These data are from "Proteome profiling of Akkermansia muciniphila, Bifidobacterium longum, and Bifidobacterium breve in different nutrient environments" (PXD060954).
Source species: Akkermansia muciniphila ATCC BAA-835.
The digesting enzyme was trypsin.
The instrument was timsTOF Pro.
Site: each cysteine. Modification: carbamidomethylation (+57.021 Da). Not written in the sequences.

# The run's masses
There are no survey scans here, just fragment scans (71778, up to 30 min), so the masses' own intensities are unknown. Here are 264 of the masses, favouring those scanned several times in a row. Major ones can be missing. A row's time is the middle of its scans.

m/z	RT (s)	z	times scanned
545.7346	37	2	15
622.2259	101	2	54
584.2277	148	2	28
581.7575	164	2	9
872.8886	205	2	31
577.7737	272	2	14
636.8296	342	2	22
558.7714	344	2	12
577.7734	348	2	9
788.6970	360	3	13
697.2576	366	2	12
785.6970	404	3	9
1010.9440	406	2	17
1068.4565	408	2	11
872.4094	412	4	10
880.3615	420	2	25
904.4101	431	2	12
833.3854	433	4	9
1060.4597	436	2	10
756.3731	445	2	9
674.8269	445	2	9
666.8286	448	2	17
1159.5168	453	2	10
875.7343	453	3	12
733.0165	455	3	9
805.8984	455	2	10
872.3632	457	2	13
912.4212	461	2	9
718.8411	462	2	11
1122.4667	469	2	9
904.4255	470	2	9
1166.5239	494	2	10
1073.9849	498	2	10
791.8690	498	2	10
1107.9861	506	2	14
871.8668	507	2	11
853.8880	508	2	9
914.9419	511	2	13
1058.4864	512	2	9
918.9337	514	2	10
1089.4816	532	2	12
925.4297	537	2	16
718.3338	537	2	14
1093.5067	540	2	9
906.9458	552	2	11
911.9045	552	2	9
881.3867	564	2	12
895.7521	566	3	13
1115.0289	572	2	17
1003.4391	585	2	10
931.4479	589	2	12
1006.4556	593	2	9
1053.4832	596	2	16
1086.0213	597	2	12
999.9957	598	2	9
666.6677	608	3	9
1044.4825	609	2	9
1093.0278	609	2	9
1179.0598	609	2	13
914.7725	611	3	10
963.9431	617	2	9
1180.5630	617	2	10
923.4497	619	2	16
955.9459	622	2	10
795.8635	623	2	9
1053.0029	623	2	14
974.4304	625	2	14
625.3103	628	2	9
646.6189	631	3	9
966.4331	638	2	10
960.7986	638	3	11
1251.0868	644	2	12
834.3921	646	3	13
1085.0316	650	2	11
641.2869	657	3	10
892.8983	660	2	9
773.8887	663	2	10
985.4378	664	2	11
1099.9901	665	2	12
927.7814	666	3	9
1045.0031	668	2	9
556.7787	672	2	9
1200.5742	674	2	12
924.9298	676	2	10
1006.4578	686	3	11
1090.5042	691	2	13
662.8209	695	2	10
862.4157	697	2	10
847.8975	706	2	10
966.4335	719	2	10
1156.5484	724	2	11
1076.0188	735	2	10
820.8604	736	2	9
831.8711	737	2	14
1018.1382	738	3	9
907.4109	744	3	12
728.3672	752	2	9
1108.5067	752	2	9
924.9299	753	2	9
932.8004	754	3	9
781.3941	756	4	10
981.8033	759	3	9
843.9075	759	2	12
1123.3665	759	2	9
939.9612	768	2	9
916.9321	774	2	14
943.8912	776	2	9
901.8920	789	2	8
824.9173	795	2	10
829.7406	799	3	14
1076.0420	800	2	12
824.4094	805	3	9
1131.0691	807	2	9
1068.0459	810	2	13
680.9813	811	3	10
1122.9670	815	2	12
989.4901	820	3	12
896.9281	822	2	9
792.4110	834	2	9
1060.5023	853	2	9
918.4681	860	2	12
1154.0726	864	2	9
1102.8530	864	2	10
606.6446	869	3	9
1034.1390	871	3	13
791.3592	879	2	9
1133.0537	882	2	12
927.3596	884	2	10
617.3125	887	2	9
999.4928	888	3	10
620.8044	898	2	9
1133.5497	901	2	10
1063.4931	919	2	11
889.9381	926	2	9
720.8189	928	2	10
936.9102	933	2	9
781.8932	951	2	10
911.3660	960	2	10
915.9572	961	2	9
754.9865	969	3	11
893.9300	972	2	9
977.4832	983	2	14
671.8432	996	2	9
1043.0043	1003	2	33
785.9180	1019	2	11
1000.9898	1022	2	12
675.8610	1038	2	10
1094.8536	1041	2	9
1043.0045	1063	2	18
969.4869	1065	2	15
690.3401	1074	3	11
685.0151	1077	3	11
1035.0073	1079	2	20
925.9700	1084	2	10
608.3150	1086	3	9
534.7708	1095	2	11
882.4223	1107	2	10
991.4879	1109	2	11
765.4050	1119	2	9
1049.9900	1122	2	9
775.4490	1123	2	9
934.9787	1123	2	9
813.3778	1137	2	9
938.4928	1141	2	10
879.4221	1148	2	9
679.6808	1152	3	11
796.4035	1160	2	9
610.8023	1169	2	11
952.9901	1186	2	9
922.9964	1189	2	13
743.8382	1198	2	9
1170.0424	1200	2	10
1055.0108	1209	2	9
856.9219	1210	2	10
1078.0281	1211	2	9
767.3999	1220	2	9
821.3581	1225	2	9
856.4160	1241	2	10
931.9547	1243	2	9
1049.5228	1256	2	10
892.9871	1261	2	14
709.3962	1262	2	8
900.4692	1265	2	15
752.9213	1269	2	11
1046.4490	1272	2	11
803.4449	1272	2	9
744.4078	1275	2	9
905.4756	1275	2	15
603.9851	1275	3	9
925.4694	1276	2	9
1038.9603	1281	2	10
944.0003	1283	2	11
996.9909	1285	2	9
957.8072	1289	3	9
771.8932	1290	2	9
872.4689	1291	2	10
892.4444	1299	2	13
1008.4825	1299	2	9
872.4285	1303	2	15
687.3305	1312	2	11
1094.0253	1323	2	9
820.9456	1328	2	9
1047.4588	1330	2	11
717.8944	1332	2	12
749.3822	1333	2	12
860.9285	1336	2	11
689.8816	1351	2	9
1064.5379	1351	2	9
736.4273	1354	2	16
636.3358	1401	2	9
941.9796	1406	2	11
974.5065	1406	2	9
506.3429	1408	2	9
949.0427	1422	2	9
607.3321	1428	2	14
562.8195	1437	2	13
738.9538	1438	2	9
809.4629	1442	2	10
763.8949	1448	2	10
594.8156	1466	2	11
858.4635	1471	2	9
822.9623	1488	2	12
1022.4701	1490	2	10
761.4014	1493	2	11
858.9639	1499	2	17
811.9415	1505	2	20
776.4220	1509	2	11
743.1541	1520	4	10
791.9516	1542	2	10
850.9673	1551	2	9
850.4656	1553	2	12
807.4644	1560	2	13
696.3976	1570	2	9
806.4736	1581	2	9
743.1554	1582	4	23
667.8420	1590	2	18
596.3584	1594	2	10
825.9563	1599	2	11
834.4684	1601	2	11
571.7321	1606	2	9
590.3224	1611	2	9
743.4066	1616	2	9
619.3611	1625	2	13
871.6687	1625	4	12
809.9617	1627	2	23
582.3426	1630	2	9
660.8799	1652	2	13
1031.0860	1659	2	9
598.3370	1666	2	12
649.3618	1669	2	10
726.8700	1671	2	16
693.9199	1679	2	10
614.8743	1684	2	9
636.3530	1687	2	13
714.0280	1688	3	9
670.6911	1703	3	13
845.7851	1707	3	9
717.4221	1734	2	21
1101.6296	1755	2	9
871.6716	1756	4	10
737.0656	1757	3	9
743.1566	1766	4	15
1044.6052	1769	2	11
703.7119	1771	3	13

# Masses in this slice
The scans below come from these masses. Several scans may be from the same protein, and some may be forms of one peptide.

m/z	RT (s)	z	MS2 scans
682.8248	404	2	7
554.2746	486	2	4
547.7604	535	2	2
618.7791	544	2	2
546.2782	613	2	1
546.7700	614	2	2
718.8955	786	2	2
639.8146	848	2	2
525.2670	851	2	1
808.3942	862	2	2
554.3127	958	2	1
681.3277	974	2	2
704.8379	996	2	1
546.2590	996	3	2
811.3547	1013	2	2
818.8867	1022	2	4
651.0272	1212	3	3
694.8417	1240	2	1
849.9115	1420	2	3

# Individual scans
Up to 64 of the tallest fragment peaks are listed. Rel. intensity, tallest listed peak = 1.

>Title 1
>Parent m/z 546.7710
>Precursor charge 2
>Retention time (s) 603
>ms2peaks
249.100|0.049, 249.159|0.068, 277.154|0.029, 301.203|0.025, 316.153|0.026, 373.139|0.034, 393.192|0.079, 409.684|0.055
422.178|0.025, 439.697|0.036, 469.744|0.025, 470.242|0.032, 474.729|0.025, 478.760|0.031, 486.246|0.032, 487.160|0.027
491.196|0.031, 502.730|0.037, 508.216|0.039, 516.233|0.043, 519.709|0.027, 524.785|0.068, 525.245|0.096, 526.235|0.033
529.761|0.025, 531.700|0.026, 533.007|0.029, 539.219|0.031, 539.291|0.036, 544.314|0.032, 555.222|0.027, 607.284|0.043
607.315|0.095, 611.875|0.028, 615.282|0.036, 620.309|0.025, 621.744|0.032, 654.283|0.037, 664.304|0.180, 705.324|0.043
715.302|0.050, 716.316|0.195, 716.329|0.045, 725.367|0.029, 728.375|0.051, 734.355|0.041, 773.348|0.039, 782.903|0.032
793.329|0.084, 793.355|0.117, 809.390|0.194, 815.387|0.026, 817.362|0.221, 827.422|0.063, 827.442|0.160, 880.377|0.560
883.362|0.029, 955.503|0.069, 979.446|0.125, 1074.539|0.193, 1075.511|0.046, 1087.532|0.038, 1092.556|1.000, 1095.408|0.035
Assigned peaks:
393.19 y3
508.22 y4
607.28 y5
664.30 y6
793.36 y7
880.38 y8
979.45 y9
Top candidate: IVSEGVN[Deamidated]SMR, high, 98%
Source protein: FeS assembly ATPase SufC (Amuc_0487, B2UNV5)

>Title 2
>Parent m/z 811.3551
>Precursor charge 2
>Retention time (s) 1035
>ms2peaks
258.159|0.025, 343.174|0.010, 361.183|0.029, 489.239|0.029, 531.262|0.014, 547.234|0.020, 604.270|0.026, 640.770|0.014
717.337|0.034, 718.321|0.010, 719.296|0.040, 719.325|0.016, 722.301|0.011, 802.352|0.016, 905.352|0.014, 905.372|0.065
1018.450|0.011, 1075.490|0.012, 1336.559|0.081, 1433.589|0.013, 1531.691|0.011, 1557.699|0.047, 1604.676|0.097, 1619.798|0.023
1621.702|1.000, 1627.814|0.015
Assigned peaks:
604.27 b5
719.30 y7
802.35 parent-H2O++
1018.45 y10
1621.70 parent
Top candidate: MIMNNTTPNSGNDGR, low, 45%
Source protein: Uncharacterized protein (CXU22_03260, A0A2N8HEX6), if the peptide is right

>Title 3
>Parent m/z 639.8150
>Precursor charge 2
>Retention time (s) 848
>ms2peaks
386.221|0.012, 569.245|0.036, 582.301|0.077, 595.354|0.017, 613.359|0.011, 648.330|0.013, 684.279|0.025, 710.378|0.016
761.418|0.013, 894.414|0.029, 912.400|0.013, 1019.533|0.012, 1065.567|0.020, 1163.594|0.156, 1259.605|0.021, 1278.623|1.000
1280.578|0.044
Assigned peaks:
569.25 y4
582.30 y9++
595.35 b5
684.28 y5
710.38 b6
894.41 y7
1163.59 y9
1278.62 parent
Top candidate: DLRPLN[Deamidated]SCFR, fairly high, 90%
Source protein: Response regulator receiver protein (Amuc_0857, B2UQF5)

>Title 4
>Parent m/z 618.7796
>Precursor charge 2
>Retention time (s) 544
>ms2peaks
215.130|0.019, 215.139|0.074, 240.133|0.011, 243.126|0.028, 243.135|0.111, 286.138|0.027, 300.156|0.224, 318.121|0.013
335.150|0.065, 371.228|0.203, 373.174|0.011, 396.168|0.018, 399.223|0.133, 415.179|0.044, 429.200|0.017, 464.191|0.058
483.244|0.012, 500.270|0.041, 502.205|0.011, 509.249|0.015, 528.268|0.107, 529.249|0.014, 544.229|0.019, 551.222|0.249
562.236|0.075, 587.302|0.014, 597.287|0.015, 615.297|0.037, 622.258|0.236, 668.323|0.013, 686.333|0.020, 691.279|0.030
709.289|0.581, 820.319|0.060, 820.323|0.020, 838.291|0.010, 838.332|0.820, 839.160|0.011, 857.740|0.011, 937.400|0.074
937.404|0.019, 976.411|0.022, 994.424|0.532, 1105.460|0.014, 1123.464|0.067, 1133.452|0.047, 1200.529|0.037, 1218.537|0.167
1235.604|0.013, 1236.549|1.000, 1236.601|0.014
Assigned peaks:
215.14 a2
243.14 b2
286.14 int EGV
300.16 b3
318.12 y2-NH3
335.15 y2
371.23 a4
373.17 int GVES
399.22 b4
415.18 int EGVE
464.19 y3
500.27 a5
528.27 b5
551.22 y4
562.24 y10++
587.30 a6
597.29 b6-H2O
615.30 b6
622.26 y5
668.32 b7-H2O
686.33 b7
691.28 y6-H2O
709.29 y6
820.32 y7-H2O
838.33 y7
937.40 y8
976.41 y9-H2O
994.42 y9
1105.46 y10-H2O
1123.46 y10
1236.55 parent
Top candidate: LEGVESASECR, high, 99%
Source protein: Response regulator receiver protein (Amuc_0857, B2UQF5)

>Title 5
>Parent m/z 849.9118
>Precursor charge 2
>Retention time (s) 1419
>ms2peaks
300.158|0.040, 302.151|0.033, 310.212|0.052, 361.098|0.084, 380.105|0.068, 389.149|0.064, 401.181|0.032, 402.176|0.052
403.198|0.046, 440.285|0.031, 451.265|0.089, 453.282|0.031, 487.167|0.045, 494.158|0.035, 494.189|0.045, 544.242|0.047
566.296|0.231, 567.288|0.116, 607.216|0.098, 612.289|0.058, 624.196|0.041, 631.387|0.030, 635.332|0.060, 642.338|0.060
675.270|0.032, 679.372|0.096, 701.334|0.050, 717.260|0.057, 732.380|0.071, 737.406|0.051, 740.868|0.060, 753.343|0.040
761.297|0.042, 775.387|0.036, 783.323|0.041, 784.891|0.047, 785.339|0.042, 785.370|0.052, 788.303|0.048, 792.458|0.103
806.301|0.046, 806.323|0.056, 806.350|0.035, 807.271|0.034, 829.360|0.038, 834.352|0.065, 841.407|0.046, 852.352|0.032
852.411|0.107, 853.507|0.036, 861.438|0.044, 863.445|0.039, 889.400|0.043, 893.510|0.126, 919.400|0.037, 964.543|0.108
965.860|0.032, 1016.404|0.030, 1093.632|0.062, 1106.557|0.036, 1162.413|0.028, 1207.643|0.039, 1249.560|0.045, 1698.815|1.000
Assigned peaks:
361.10 b3-H2O
389.15 int CLD
451.27 y3
566.30 y4
607.22 b5
679.37 y5
717.26 b6-H2O
740.87 y12++
775.39 y13-H2O++
788.30 b7-H2O
792.46 y6
806.32 b7
841.41 parent-NH3++
893.51 y7
964.54 y8
1207.64 y10
1698.82 parent
Top candidate: MSCLDQATLLDYLR, high, 99%
Source protein: Response regulator receiver protein (Amuc_0857, B2UQF5)

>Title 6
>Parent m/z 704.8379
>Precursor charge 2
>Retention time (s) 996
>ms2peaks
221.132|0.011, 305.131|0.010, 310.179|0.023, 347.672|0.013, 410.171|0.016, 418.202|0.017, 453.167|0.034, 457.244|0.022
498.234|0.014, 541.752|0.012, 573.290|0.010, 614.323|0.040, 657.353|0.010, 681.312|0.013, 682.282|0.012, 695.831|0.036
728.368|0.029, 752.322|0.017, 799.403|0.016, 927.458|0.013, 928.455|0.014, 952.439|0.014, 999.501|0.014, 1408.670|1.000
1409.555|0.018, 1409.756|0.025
Assigned peaks:
410.17 b3
418.20 y3
573.29 y10++
614.32 y5
695.83 parent-NH3++
728.37 y6
799.40 y7
927.46 y8
928.46 y8 isotope
Top candidate: DFFAQANPVDQR selected as M+1, fairly high, 90%
Source protein: beta-galactosidase (Amuc_0824, B2UQC2)

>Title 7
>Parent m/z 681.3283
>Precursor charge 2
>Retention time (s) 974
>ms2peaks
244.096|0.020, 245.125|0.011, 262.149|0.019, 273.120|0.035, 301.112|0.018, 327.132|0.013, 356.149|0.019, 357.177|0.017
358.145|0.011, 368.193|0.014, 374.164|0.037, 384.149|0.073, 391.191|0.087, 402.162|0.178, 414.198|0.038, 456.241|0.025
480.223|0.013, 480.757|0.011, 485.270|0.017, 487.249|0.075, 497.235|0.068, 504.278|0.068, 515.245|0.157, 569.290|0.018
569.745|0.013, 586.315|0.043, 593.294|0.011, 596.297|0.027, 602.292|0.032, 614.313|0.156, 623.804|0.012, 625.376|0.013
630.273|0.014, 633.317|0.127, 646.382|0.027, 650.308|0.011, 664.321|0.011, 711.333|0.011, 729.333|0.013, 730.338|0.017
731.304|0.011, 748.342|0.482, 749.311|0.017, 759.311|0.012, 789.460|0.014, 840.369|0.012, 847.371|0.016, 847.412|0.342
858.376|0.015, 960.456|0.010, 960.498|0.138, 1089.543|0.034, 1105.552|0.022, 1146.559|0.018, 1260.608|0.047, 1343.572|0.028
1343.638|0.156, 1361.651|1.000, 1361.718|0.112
Assigned peaks:
245.13 y2-NH3
262.15 y2
273.12 b4
301.11 int GGGE
357.18 int GGEL
374.16 y3-NH3
384.15 b5-H2O
391.19 y3
402.16 b5
480.76 y8++
487.25 y4-NH3
497.24 b6-H2O
504.28 y4
515.25 b6
586.32 a7
593.29 y11-H2O++
596.30 b7-H2O
602.29 y11++
614.31 b7
633.32 y5
711.33 b8-H2O
729.33 b8
730.34 y6-H2O
748.34 y6
840.37 b9-H2O
847.41 y7
858.38 b9
960.50 y8
1089.54 y9
1146.56 y10
1260.61 y12
1361.65 parent
Top candidate: TGGGELVDELESR, high, 99%
Source protein: FeS assembly ATPase SufC (Amuc_0487, B2UNV5)

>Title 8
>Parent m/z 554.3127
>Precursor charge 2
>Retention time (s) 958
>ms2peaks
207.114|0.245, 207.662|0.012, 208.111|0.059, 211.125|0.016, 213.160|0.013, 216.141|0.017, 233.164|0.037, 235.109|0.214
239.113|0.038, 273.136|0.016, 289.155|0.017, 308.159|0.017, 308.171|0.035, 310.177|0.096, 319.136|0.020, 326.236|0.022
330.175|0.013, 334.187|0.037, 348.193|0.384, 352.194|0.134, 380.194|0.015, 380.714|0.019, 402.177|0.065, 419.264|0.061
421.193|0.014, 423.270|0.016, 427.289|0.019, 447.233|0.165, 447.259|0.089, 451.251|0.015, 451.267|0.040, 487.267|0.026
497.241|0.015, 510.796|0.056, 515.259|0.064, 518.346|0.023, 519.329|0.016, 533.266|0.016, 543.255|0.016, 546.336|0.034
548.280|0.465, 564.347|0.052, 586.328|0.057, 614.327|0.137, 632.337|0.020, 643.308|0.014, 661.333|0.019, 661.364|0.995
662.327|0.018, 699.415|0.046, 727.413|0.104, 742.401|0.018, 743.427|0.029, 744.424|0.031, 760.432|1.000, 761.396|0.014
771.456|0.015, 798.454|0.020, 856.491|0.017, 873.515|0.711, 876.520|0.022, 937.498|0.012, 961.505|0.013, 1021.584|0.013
Assigned peaks:
207.11 a2
213.16 int LV
235.11 b2
239.11 int TH
310.18 y2
330.18 b3-H2O
334.19 int ITH-H2O
348.19 b3
352.19 int ITH
402.18 int THY
419.26 a4
427.29 int LVIT
447.23 y3
447.26 b4
451.27 int VITH
510.80 y8++
515.26 int ITHY
548.28 y4
661.36 y5
760.43 y6
798.45 b7
856.49 y7-NH3
873.52 y7
961.51 b8
Top candidate: SFLVITHYK, high, 99%
Source protein: FeS assembly ATPase SufC (Amuc_0487, B2UNV5)

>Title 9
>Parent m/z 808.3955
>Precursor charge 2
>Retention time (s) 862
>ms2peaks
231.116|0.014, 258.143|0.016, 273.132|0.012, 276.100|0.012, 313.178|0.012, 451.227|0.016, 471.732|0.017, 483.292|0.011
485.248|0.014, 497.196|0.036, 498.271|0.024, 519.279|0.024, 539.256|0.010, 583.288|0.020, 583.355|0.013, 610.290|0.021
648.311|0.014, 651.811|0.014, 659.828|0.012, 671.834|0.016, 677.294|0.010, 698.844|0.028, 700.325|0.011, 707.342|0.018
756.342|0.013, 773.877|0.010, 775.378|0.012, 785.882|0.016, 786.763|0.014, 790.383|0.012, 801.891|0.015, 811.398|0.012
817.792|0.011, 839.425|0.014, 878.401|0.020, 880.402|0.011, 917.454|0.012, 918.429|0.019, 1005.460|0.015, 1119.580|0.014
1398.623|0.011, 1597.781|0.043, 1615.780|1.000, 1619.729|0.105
Assigned peaks:
497.20 b4
519.28 y5
610.29 b5
648.31 y6
878.40 y8
1119.58 y10
1398.62 b12
Top candidate: GYEFLKETETAEKA, fairly high, 90%
Source protein: FeS assembly ATPase SufC (Amuc_0487, B2UNV5)

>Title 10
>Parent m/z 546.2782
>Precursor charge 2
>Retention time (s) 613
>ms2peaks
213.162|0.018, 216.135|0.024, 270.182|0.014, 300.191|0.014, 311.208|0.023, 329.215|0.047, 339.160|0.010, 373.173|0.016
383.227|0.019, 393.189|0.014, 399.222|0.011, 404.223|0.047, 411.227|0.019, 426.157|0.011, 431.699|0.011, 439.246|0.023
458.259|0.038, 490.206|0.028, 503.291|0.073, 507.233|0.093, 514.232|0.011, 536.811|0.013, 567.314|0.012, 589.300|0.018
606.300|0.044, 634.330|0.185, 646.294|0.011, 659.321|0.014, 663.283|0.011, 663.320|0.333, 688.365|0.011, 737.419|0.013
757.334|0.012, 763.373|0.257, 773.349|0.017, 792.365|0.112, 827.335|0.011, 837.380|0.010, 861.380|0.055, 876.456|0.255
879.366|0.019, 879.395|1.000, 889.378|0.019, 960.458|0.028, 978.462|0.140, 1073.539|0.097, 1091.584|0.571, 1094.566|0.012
Compared with scan 1, the neutral mass is about 0.99 Da lighter. Recurring here: that scan's y3. Moved by the same mass: scan 1's y4 to 507.23, y5 to 606.30, y6 to 663.32, y7 to 792.37, y8 to 879.40.
Assigned peaks:
213.16 b2
300.19 b3
373.17 int VSEG
393.19 y3
411.23 b4-H2O
490.21 y4-NH3
507.23 y4
567.31 b6-H2O
606.30 y5
646.29 y6-NH3
663.32 y6
792.37 y7
861.38 y8-H2O
879.40 y8
960.46 y9-H2O
978.46 y9
Top candidate: IVSEGVNSMR, high, 99%
Source protein: FeS assembly ATPase SufC (Amuc_0487, B2UNV5)
Likely co-fragmented peptide: SKLEMVAASR, 2+, precursor 546.30. Ions: b2 216.14, b3 329.22, y4 404.22, b4 458.26, y5 503.29, b5 589.30, y6 634.33, b6 688.37, y7 763.37, y8 876.46

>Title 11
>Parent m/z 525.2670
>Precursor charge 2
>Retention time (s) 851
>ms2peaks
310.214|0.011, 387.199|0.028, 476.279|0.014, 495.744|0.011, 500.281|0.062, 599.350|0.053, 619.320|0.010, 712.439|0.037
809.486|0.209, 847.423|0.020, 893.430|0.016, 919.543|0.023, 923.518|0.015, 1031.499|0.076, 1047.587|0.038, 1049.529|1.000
Assigned peaks:
893.43 y7
1049.53 parent
Top candidate: RPLNSCFR, low, 60%
Source protein: Response regulator receiver protein (Amuc_0857, B2UQF5), if the peptide is right

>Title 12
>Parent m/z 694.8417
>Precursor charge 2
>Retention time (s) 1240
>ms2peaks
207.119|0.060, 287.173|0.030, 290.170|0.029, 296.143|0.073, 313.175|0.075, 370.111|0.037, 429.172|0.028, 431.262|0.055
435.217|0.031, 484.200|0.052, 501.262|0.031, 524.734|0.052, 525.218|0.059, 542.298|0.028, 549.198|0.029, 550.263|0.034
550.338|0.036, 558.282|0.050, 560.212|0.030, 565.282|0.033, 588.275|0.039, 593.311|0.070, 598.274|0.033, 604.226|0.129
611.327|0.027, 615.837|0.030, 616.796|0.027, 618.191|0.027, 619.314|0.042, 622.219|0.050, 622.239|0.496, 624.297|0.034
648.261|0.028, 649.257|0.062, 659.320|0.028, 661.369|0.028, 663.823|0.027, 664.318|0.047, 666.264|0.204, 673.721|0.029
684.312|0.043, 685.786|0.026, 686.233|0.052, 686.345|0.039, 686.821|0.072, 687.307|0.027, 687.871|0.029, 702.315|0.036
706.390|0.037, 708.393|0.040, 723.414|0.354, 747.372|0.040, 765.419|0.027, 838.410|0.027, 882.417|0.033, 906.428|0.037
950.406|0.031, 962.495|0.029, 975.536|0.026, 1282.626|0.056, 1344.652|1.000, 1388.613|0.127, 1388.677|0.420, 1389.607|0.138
Assigned peaks: -
Top candidate: no reliable match

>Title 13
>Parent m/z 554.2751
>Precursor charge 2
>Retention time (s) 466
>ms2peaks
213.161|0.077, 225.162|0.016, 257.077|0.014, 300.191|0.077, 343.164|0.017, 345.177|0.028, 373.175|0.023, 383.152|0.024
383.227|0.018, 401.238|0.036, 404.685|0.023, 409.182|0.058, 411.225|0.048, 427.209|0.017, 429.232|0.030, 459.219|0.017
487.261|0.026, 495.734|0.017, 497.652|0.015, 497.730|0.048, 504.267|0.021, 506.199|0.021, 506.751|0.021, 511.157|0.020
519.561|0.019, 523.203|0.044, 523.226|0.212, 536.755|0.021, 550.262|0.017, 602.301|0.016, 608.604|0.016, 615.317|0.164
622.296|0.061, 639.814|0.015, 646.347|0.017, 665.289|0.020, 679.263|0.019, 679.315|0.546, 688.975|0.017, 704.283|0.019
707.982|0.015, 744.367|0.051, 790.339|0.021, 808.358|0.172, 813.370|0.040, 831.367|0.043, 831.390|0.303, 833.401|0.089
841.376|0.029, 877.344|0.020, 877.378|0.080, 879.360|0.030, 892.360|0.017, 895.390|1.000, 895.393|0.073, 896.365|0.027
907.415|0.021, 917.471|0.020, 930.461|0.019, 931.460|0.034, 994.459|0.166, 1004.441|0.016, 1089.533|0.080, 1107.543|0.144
Relative to scan 10, the neutral mass is about 15.99 Da heavier. The peaks in common include that scan's b2 and b3. Shifted by that mass: that scan's y3 to 409.18, y4 to 523.23, y5 to 622.30, y6 to 679.32, y7 to 808.36.
Assigned peaks:
213.16 b2
300.19 b3
401.24 a4
404.69 y7++
409.18 y3
411.23 b4-H2O
429.23 b4
497.73 y9++
506.20 y4-NH3
523.23 y4
615.32 y6-CH4SO
622.30 y5
679.32 y6
790.34 y7-H2O
808.36 y7
831.39 y8-CH4SO
877.38 y8-H2O
895.39 y8
930.46 y9-CH4SO
994.46 y9
1107.54 parent
Top candidate: IVSEGVNSM[Oxidation]R, high, 99%
Source protein: FeS assembly ATPase SufC (Amuc_0487, B2UNV5)

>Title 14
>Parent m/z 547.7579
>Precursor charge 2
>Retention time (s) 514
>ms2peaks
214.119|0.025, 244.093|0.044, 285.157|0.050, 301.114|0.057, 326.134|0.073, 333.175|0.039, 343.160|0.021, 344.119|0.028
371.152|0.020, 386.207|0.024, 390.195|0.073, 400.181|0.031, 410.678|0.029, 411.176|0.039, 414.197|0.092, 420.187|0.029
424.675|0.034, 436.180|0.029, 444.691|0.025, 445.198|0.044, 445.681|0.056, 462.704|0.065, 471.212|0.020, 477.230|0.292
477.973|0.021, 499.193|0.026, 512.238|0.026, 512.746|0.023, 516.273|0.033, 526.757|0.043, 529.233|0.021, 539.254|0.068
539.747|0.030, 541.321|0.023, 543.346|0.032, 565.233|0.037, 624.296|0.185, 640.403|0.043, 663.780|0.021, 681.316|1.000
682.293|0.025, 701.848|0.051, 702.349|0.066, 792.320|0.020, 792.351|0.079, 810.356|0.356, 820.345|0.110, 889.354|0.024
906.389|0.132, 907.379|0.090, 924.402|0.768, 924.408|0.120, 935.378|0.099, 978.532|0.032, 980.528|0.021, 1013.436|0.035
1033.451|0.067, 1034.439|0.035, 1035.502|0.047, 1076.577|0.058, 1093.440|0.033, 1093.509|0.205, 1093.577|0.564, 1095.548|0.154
Assigned peaks:
214.12 int VN
244.09 int NE
285.16 b3
301.11 int NEG
333.18 y3
343.16 int VNE
390.20 y4
400.18 int VNEG
414.20 b4
462.70 y9++
471.21 b5
477.23 y5
512.24 y10++
539.25 parent-NH3++
624.30 y6
681.32 y7
792.35 y8-H2O
810.36 y8
906.39 y9-H2O
907.38 y9-NH3
924.41 y9
Top candidate: AVNEGFSGGEK, high, 99%
Source protein: FeS assembly ATPase SufC (Amuc_0487, B2UNV5)
Likely co-fragmented peptide: THPNDPNSHPPLVSK, 3+, precursor 547.28. Ions: y5 543.35, b5 565.23, y6 640.40, y9 978.53

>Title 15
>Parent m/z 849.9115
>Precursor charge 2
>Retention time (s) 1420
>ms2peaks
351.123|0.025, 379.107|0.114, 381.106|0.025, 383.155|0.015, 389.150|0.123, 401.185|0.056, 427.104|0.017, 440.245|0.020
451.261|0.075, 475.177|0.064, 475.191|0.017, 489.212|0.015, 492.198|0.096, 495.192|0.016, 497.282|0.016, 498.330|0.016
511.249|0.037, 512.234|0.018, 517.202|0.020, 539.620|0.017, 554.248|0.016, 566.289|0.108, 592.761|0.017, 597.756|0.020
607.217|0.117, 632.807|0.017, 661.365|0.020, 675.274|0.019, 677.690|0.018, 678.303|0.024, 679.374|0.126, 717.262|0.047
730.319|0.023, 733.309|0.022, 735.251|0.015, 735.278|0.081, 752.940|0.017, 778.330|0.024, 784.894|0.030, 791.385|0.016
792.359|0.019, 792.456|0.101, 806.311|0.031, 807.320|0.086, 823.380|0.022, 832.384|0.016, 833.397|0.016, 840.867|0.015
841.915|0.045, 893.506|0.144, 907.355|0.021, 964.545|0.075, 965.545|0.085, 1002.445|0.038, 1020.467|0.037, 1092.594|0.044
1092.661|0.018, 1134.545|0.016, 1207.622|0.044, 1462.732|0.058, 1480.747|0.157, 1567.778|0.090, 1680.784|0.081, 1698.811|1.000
Same precursor as scan 5 and at about the same time. Recurring here: scan 5's b7, y3, y4, y5, y6, y7, y8 and y10.
Assigned peaks:
379.11 b3
451.26 y3
492.20 b4
517.20 int CLDQ
566.29 y4
607.22 b5
661.37 y5-H2O
679.37 y5
717.26 b6-H2O
735.28 b6
792.46 y6
806.31 b7
893.51 y7
907.36 b8
964.55 y8
965.55 y8 isotope
1002.45 b9-H2O
1092.59 y9
1207.62 y10
1462.73 y12-H2O
1480.75 y12
1567.78 y13
1698.81 parent
Top candidate: MSCLDQATLLDYLR, high, 99%
Source protein: Response regulator receiver protein (Amuc_0857, B2UQF5)

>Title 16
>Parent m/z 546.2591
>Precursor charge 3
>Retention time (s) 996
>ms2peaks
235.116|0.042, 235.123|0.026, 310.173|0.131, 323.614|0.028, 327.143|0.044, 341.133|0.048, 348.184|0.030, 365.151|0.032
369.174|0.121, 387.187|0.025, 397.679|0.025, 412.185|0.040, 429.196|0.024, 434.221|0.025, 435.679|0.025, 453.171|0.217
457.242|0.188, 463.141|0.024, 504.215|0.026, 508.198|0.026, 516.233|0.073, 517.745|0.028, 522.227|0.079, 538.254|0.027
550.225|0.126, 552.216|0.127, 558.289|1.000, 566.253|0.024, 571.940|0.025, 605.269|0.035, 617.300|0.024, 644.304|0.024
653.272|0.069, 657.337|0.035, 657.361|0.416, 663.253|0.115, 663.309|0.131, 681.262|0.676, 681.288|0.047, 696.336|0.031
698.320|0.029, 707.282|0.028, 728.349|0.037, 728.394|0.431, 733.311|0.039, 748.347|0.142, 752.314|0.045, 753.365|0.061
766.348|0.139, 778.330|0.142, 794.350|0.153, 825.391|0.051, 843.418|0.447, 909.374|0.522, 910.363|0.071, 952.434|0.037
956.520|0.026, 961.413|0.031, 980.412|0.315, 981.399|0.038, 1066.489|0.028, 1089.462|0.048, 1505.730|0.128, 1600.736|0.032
Assigned peaks:
235.12 int PH
310.17 y2
341.13 b6++
387.19 int DAVT
397.68 b7++
412.19 int TFY
429.20 int GEEL
453.17 int HGEE
457.24 y3
550.23 int PHGEE
552.22 b5
558.29 y4
653.27 a6
657.36 y5
663.25 b6-H2O
663.31 int PHGEEL
681.26 b6
696.34 y12-NH3++
728.39 y6
753.37 y13++
766.35 a7
794.35 b7
843.42 y7
909.37 b8
956.52 y8
980.41 b9
1505.73 y13
Top candidate: MPHGEELDAVTFYK, high, 99%
Source protein: FeS assembly ATPase SufC (Amuc_0487, B2UNV5)

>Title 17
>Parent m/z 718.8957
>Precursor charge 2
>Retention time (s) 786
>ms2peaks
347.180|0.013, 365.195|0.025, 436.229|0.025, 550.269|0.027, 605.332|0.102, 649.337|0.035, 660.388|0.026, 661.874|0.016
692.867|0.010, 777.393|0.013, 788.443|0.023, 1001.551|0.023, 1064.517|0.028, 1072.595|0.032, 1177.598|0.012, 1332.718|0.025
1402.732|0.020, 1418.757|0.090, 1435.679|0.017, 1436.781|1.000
Assigned peaks:
347.18 b3-H2O
365.20 b3
436.23 b4
550.27 b5
605.33 y11++
649.34 b6
660.39 y6
661.87 y12++
777.39 b7
788.44 y7
1001.55 y9
1064.52 b10
1072.60 y10
1177.60 b11
1436.78 parent
Top candidate: NLHANVQGTEILK, high, 99%
Source protein: FeS assembly ATPase SufC (Amuc_0487, B2UNV5)

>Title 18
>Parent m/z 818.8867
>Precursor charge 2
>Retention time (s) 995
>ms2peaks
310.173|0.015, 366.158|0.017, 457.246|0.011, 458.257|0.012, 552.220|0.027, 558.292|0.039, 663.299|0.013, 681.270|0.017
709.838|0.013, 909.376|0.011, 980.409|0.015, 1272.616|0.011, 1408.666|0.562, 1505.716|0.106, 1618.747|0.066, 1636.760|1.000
The same neutral mass as scan 16, in a different charge state and at about the same time. Shared peaks include scan 16's b5, b6, b8, b9, y2, y3, y4 and y13.
Assigned peaks:
310.17 y2
366.16 b3
457.25 y3
552.22 b5
558.29 y4
681.27 b6
909.38 b8
980.41 b9
1408.67 y12
1505.72 y13
1636.76 parent
Top candidate: MPHGEELDAVTFYK, high, 99%
Source protein: FeS assembly ATPase SufC (Amuc_0487, B2UNV5)

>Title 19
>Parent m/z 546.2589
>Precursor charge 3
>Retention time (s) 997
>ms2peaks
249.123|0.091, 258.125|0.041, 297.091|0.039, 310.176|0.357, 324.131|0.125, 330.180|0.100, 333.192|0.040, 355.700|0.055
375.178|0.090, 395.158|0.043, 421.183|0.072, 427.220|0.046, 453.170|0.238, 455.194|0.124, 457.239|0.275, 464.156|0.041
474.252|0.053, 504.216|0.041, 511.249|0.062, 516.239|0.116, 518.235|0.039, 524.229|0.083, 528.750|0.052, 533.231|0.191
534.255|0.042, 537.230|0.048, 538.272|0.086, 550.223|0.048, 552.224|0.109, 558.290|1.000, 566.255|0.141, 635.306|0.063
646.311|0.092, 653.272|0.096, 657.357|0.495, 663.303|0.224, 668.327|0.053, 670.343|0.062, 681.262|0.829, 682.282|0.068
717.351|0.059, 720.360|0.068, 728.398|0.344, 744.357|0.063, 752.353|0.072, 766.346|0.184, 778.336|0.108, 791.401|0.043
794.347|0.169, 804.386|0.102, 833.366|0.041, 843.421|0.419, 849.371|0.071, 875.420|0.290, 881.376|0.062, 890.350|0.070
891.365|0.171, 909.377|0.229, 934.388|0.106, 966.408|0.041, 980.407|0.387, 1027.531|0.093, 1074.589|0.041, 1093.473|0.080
Same precursor as scan 16 and at about the same time. Recurring here: that scan's b8, b9, y2, y3, y4, y5, y6 and y7.
Assigned peaks:
249.12 int TF
310.18 y2
324.13 int HGE
355.70 y6-H2O++
421.18 int PHGE
453.17 int HGEE
455.19 b8++
457.24 y3
511.25 int VTFY
524.23 a5
550.22 int PHGEE
552.22 b5
558.29 y4
653.27 a6
657.36 y5
663.30 int PHGEEL
681.26 b6
728.40 y6
744.36 y13-H2O++
794.35 b7
843.42 y7
881.38 a8
891.37 b8-H2O
909.38 b8
980.41 b9
Top candidate: MPHGEELDAVTFYK, high, 99%
Source protein: FeS assembly ATPase SufC (Amuc_0487, B2UNV5)

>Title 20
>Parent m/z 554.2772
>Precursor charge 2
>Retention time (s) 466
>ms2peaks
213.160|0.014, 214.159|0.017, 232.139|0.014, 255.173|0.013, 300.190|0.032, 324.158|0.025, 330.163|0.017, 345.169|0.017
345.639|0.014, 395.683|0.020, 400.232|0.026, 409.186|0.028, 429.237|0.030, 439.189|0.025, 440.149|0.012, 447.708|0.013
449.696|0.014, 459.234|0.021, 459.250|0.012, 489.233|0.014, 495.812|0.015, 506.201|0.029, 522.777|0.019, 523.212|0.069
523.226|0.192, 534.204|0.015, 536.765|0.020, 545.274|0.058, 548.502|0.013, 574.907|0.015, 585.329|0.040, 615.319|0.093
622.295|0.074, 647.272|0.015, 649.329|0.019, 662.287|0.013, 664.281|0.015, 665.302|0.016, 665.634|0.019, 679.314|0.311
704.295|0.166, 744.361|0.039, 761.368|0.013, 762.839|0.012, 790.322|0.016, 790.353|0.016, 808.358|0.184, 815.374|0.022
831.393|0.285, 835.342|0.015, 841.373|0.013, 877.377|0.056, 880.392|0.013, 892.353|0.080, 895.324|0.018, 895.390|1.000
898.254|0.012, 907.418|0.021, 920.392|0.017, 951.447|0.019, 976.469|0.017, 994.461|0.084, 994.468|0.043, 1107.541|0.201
The same precursor as scan 13 and at about the same time. Recurring here: that scan's b4, y3, y4, y5, y6, y7, y8 and y9.
Assigned peaks:
213.16 b2
300.19 b3
395.68 y7-H2O++
409.19 y3
429.24 b4
439.19 y8-H2O++
506.20 y4-NH3
523.23 y4
545.27 parent-H2O++
585.33 b6
615.32 y6-CH4SO
622.30 y5
662.29 y6-NH3
679.31 y6
744.36 y7-CH4SO
790.35 y7-H2O
808.36 y7
831.39 y8-CH4SO
877.38 y8-H2O
895.39 y8
994.46 y9
1107.54 parent
Top candidate: IVSEGVNSM[Oxidation]R, high, 99%
Source protein: FeS assembly ATPase SufC (Amuc_0487, B2UNV5)

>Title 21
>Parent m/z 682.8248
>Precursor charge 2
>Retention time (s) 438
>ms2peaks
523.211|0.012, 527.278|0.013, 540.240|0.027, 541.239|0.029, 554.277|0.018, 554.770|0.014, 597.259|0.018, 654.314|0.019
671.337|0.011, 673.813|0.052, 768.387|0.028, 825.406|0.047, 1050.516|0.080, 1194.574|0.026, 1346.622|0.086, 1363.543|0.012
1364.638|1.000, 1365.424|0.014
Assigned peaks: -
Top candidate: not identified

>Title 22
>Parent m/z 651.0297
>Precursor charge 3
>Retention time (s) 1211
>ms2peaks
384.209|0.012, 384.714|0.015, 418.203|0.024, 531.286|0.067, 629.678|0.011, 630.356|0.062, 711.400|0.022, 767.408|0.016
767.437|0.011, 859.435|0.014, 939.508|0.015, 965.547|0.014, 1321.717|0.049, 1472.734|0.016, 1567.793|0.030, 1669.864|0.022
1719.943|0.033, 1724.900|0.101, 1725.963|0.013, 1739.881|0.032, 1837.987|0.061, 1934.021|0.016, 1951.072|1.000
Assigned peaks:
384.21 y7++
418.20 y4
531.29 y5
630.36 y6
767.41 y7
767.44 b13++
965.55 y9
1321.72 b11
1719.94 b15
1724.90 y15
1837.99 y16
1951.07 parent
Top candidate: LLDYIRPDVVHVLADGR, high, 99%
Source protein: FeS assembly ATPase SufC (Amuc_0487, B2UNV5)

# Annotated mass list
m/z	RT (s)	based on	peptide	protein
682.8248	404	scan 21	unassigned	-
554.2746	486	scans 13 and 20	IVSEGVNSM[Oxidation]R	FeS assembly ATPase SufC (B2UNV5)
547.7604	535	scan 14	AVNEGFSGGEK	FeS assembly ATPase SufC (B2UNV5)
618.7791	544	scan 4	LEGVESASECR	Response regulator receiver protein (B2UQF5)
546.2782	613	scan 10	IVSEGVNSMR	FeS assembly ATPase SufC (B2UNV5)
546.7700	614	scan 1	IVSEGVN[Deamidated]SMR	FeS assembly ATPase SufC (B2UNV5)
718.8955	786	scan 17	NLHANVQGTEILK	FeS assembly ATPase SufC (B2UNV5)
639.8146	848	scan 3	DLRPLN[Deamidated]SCFR	Response regulator receiver protein (B2UQF5)
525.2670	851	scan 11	RPLNSCFR (uncertain)	Response regulator receiver protein (B2UQF5), if the peptide is right
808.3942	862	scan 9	GYEFLKETETAEKA	FeS assembly ATPase SufC (B2UNV5)
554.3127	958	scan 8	SFLVITHYK	FeS assembly ATPase SufC (B2UNV5)
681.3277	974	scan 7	TGGGELVDELESR	FeS assembly ATPase SufC (B2UNV5)
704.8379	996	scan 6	DFFAQANPVDQR selected as M+1	beta-galactosidase (B2UQC2)
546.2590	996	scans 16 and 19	MPHGEELDAVTFYK	FeS assembly ATPase SufC (B2UNV5)
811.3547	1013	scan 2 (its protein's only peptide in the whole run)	MIMNNTTPNSGNDGR (only a guess)	Uncharacterized protein (A0A2N8HEX6), if the peptide is right (rests on one peptide)
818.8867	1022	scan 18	MPHGEELDAVTFYK	FeS assembly ATPase SufC (B2UNV5)
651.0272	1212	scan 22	LLDYIRPDVVHVLADGR	FeS assembly ATPase SufC (B2UNV5)
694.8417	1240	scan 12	unassigned	-
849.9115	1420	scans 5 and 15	MSCLDQATLLDYLR	Response regulator receiver protein (B2UQF5)

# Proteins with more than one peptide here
- Scans 1, 7, 8, 9, 10, 13, 14, 16, 17, 18, 19, 20 and 22: 8 peptides of FeS assembly ATPase SufC (Amuc_0487, B2UNV5). These scans cover residues 7-19, 108-121, 140-150, 182-191, 196-204, 206-222 and 226-252 of its 252 residues.
- Scans 3, 4, 5 and 15: 3 peptides of Response regulator receiver protein (Amuc_0857, B2UQF5). These scans cover residues 22-42 and 144-157 of its 159 residues. Scan 11 may belong here too.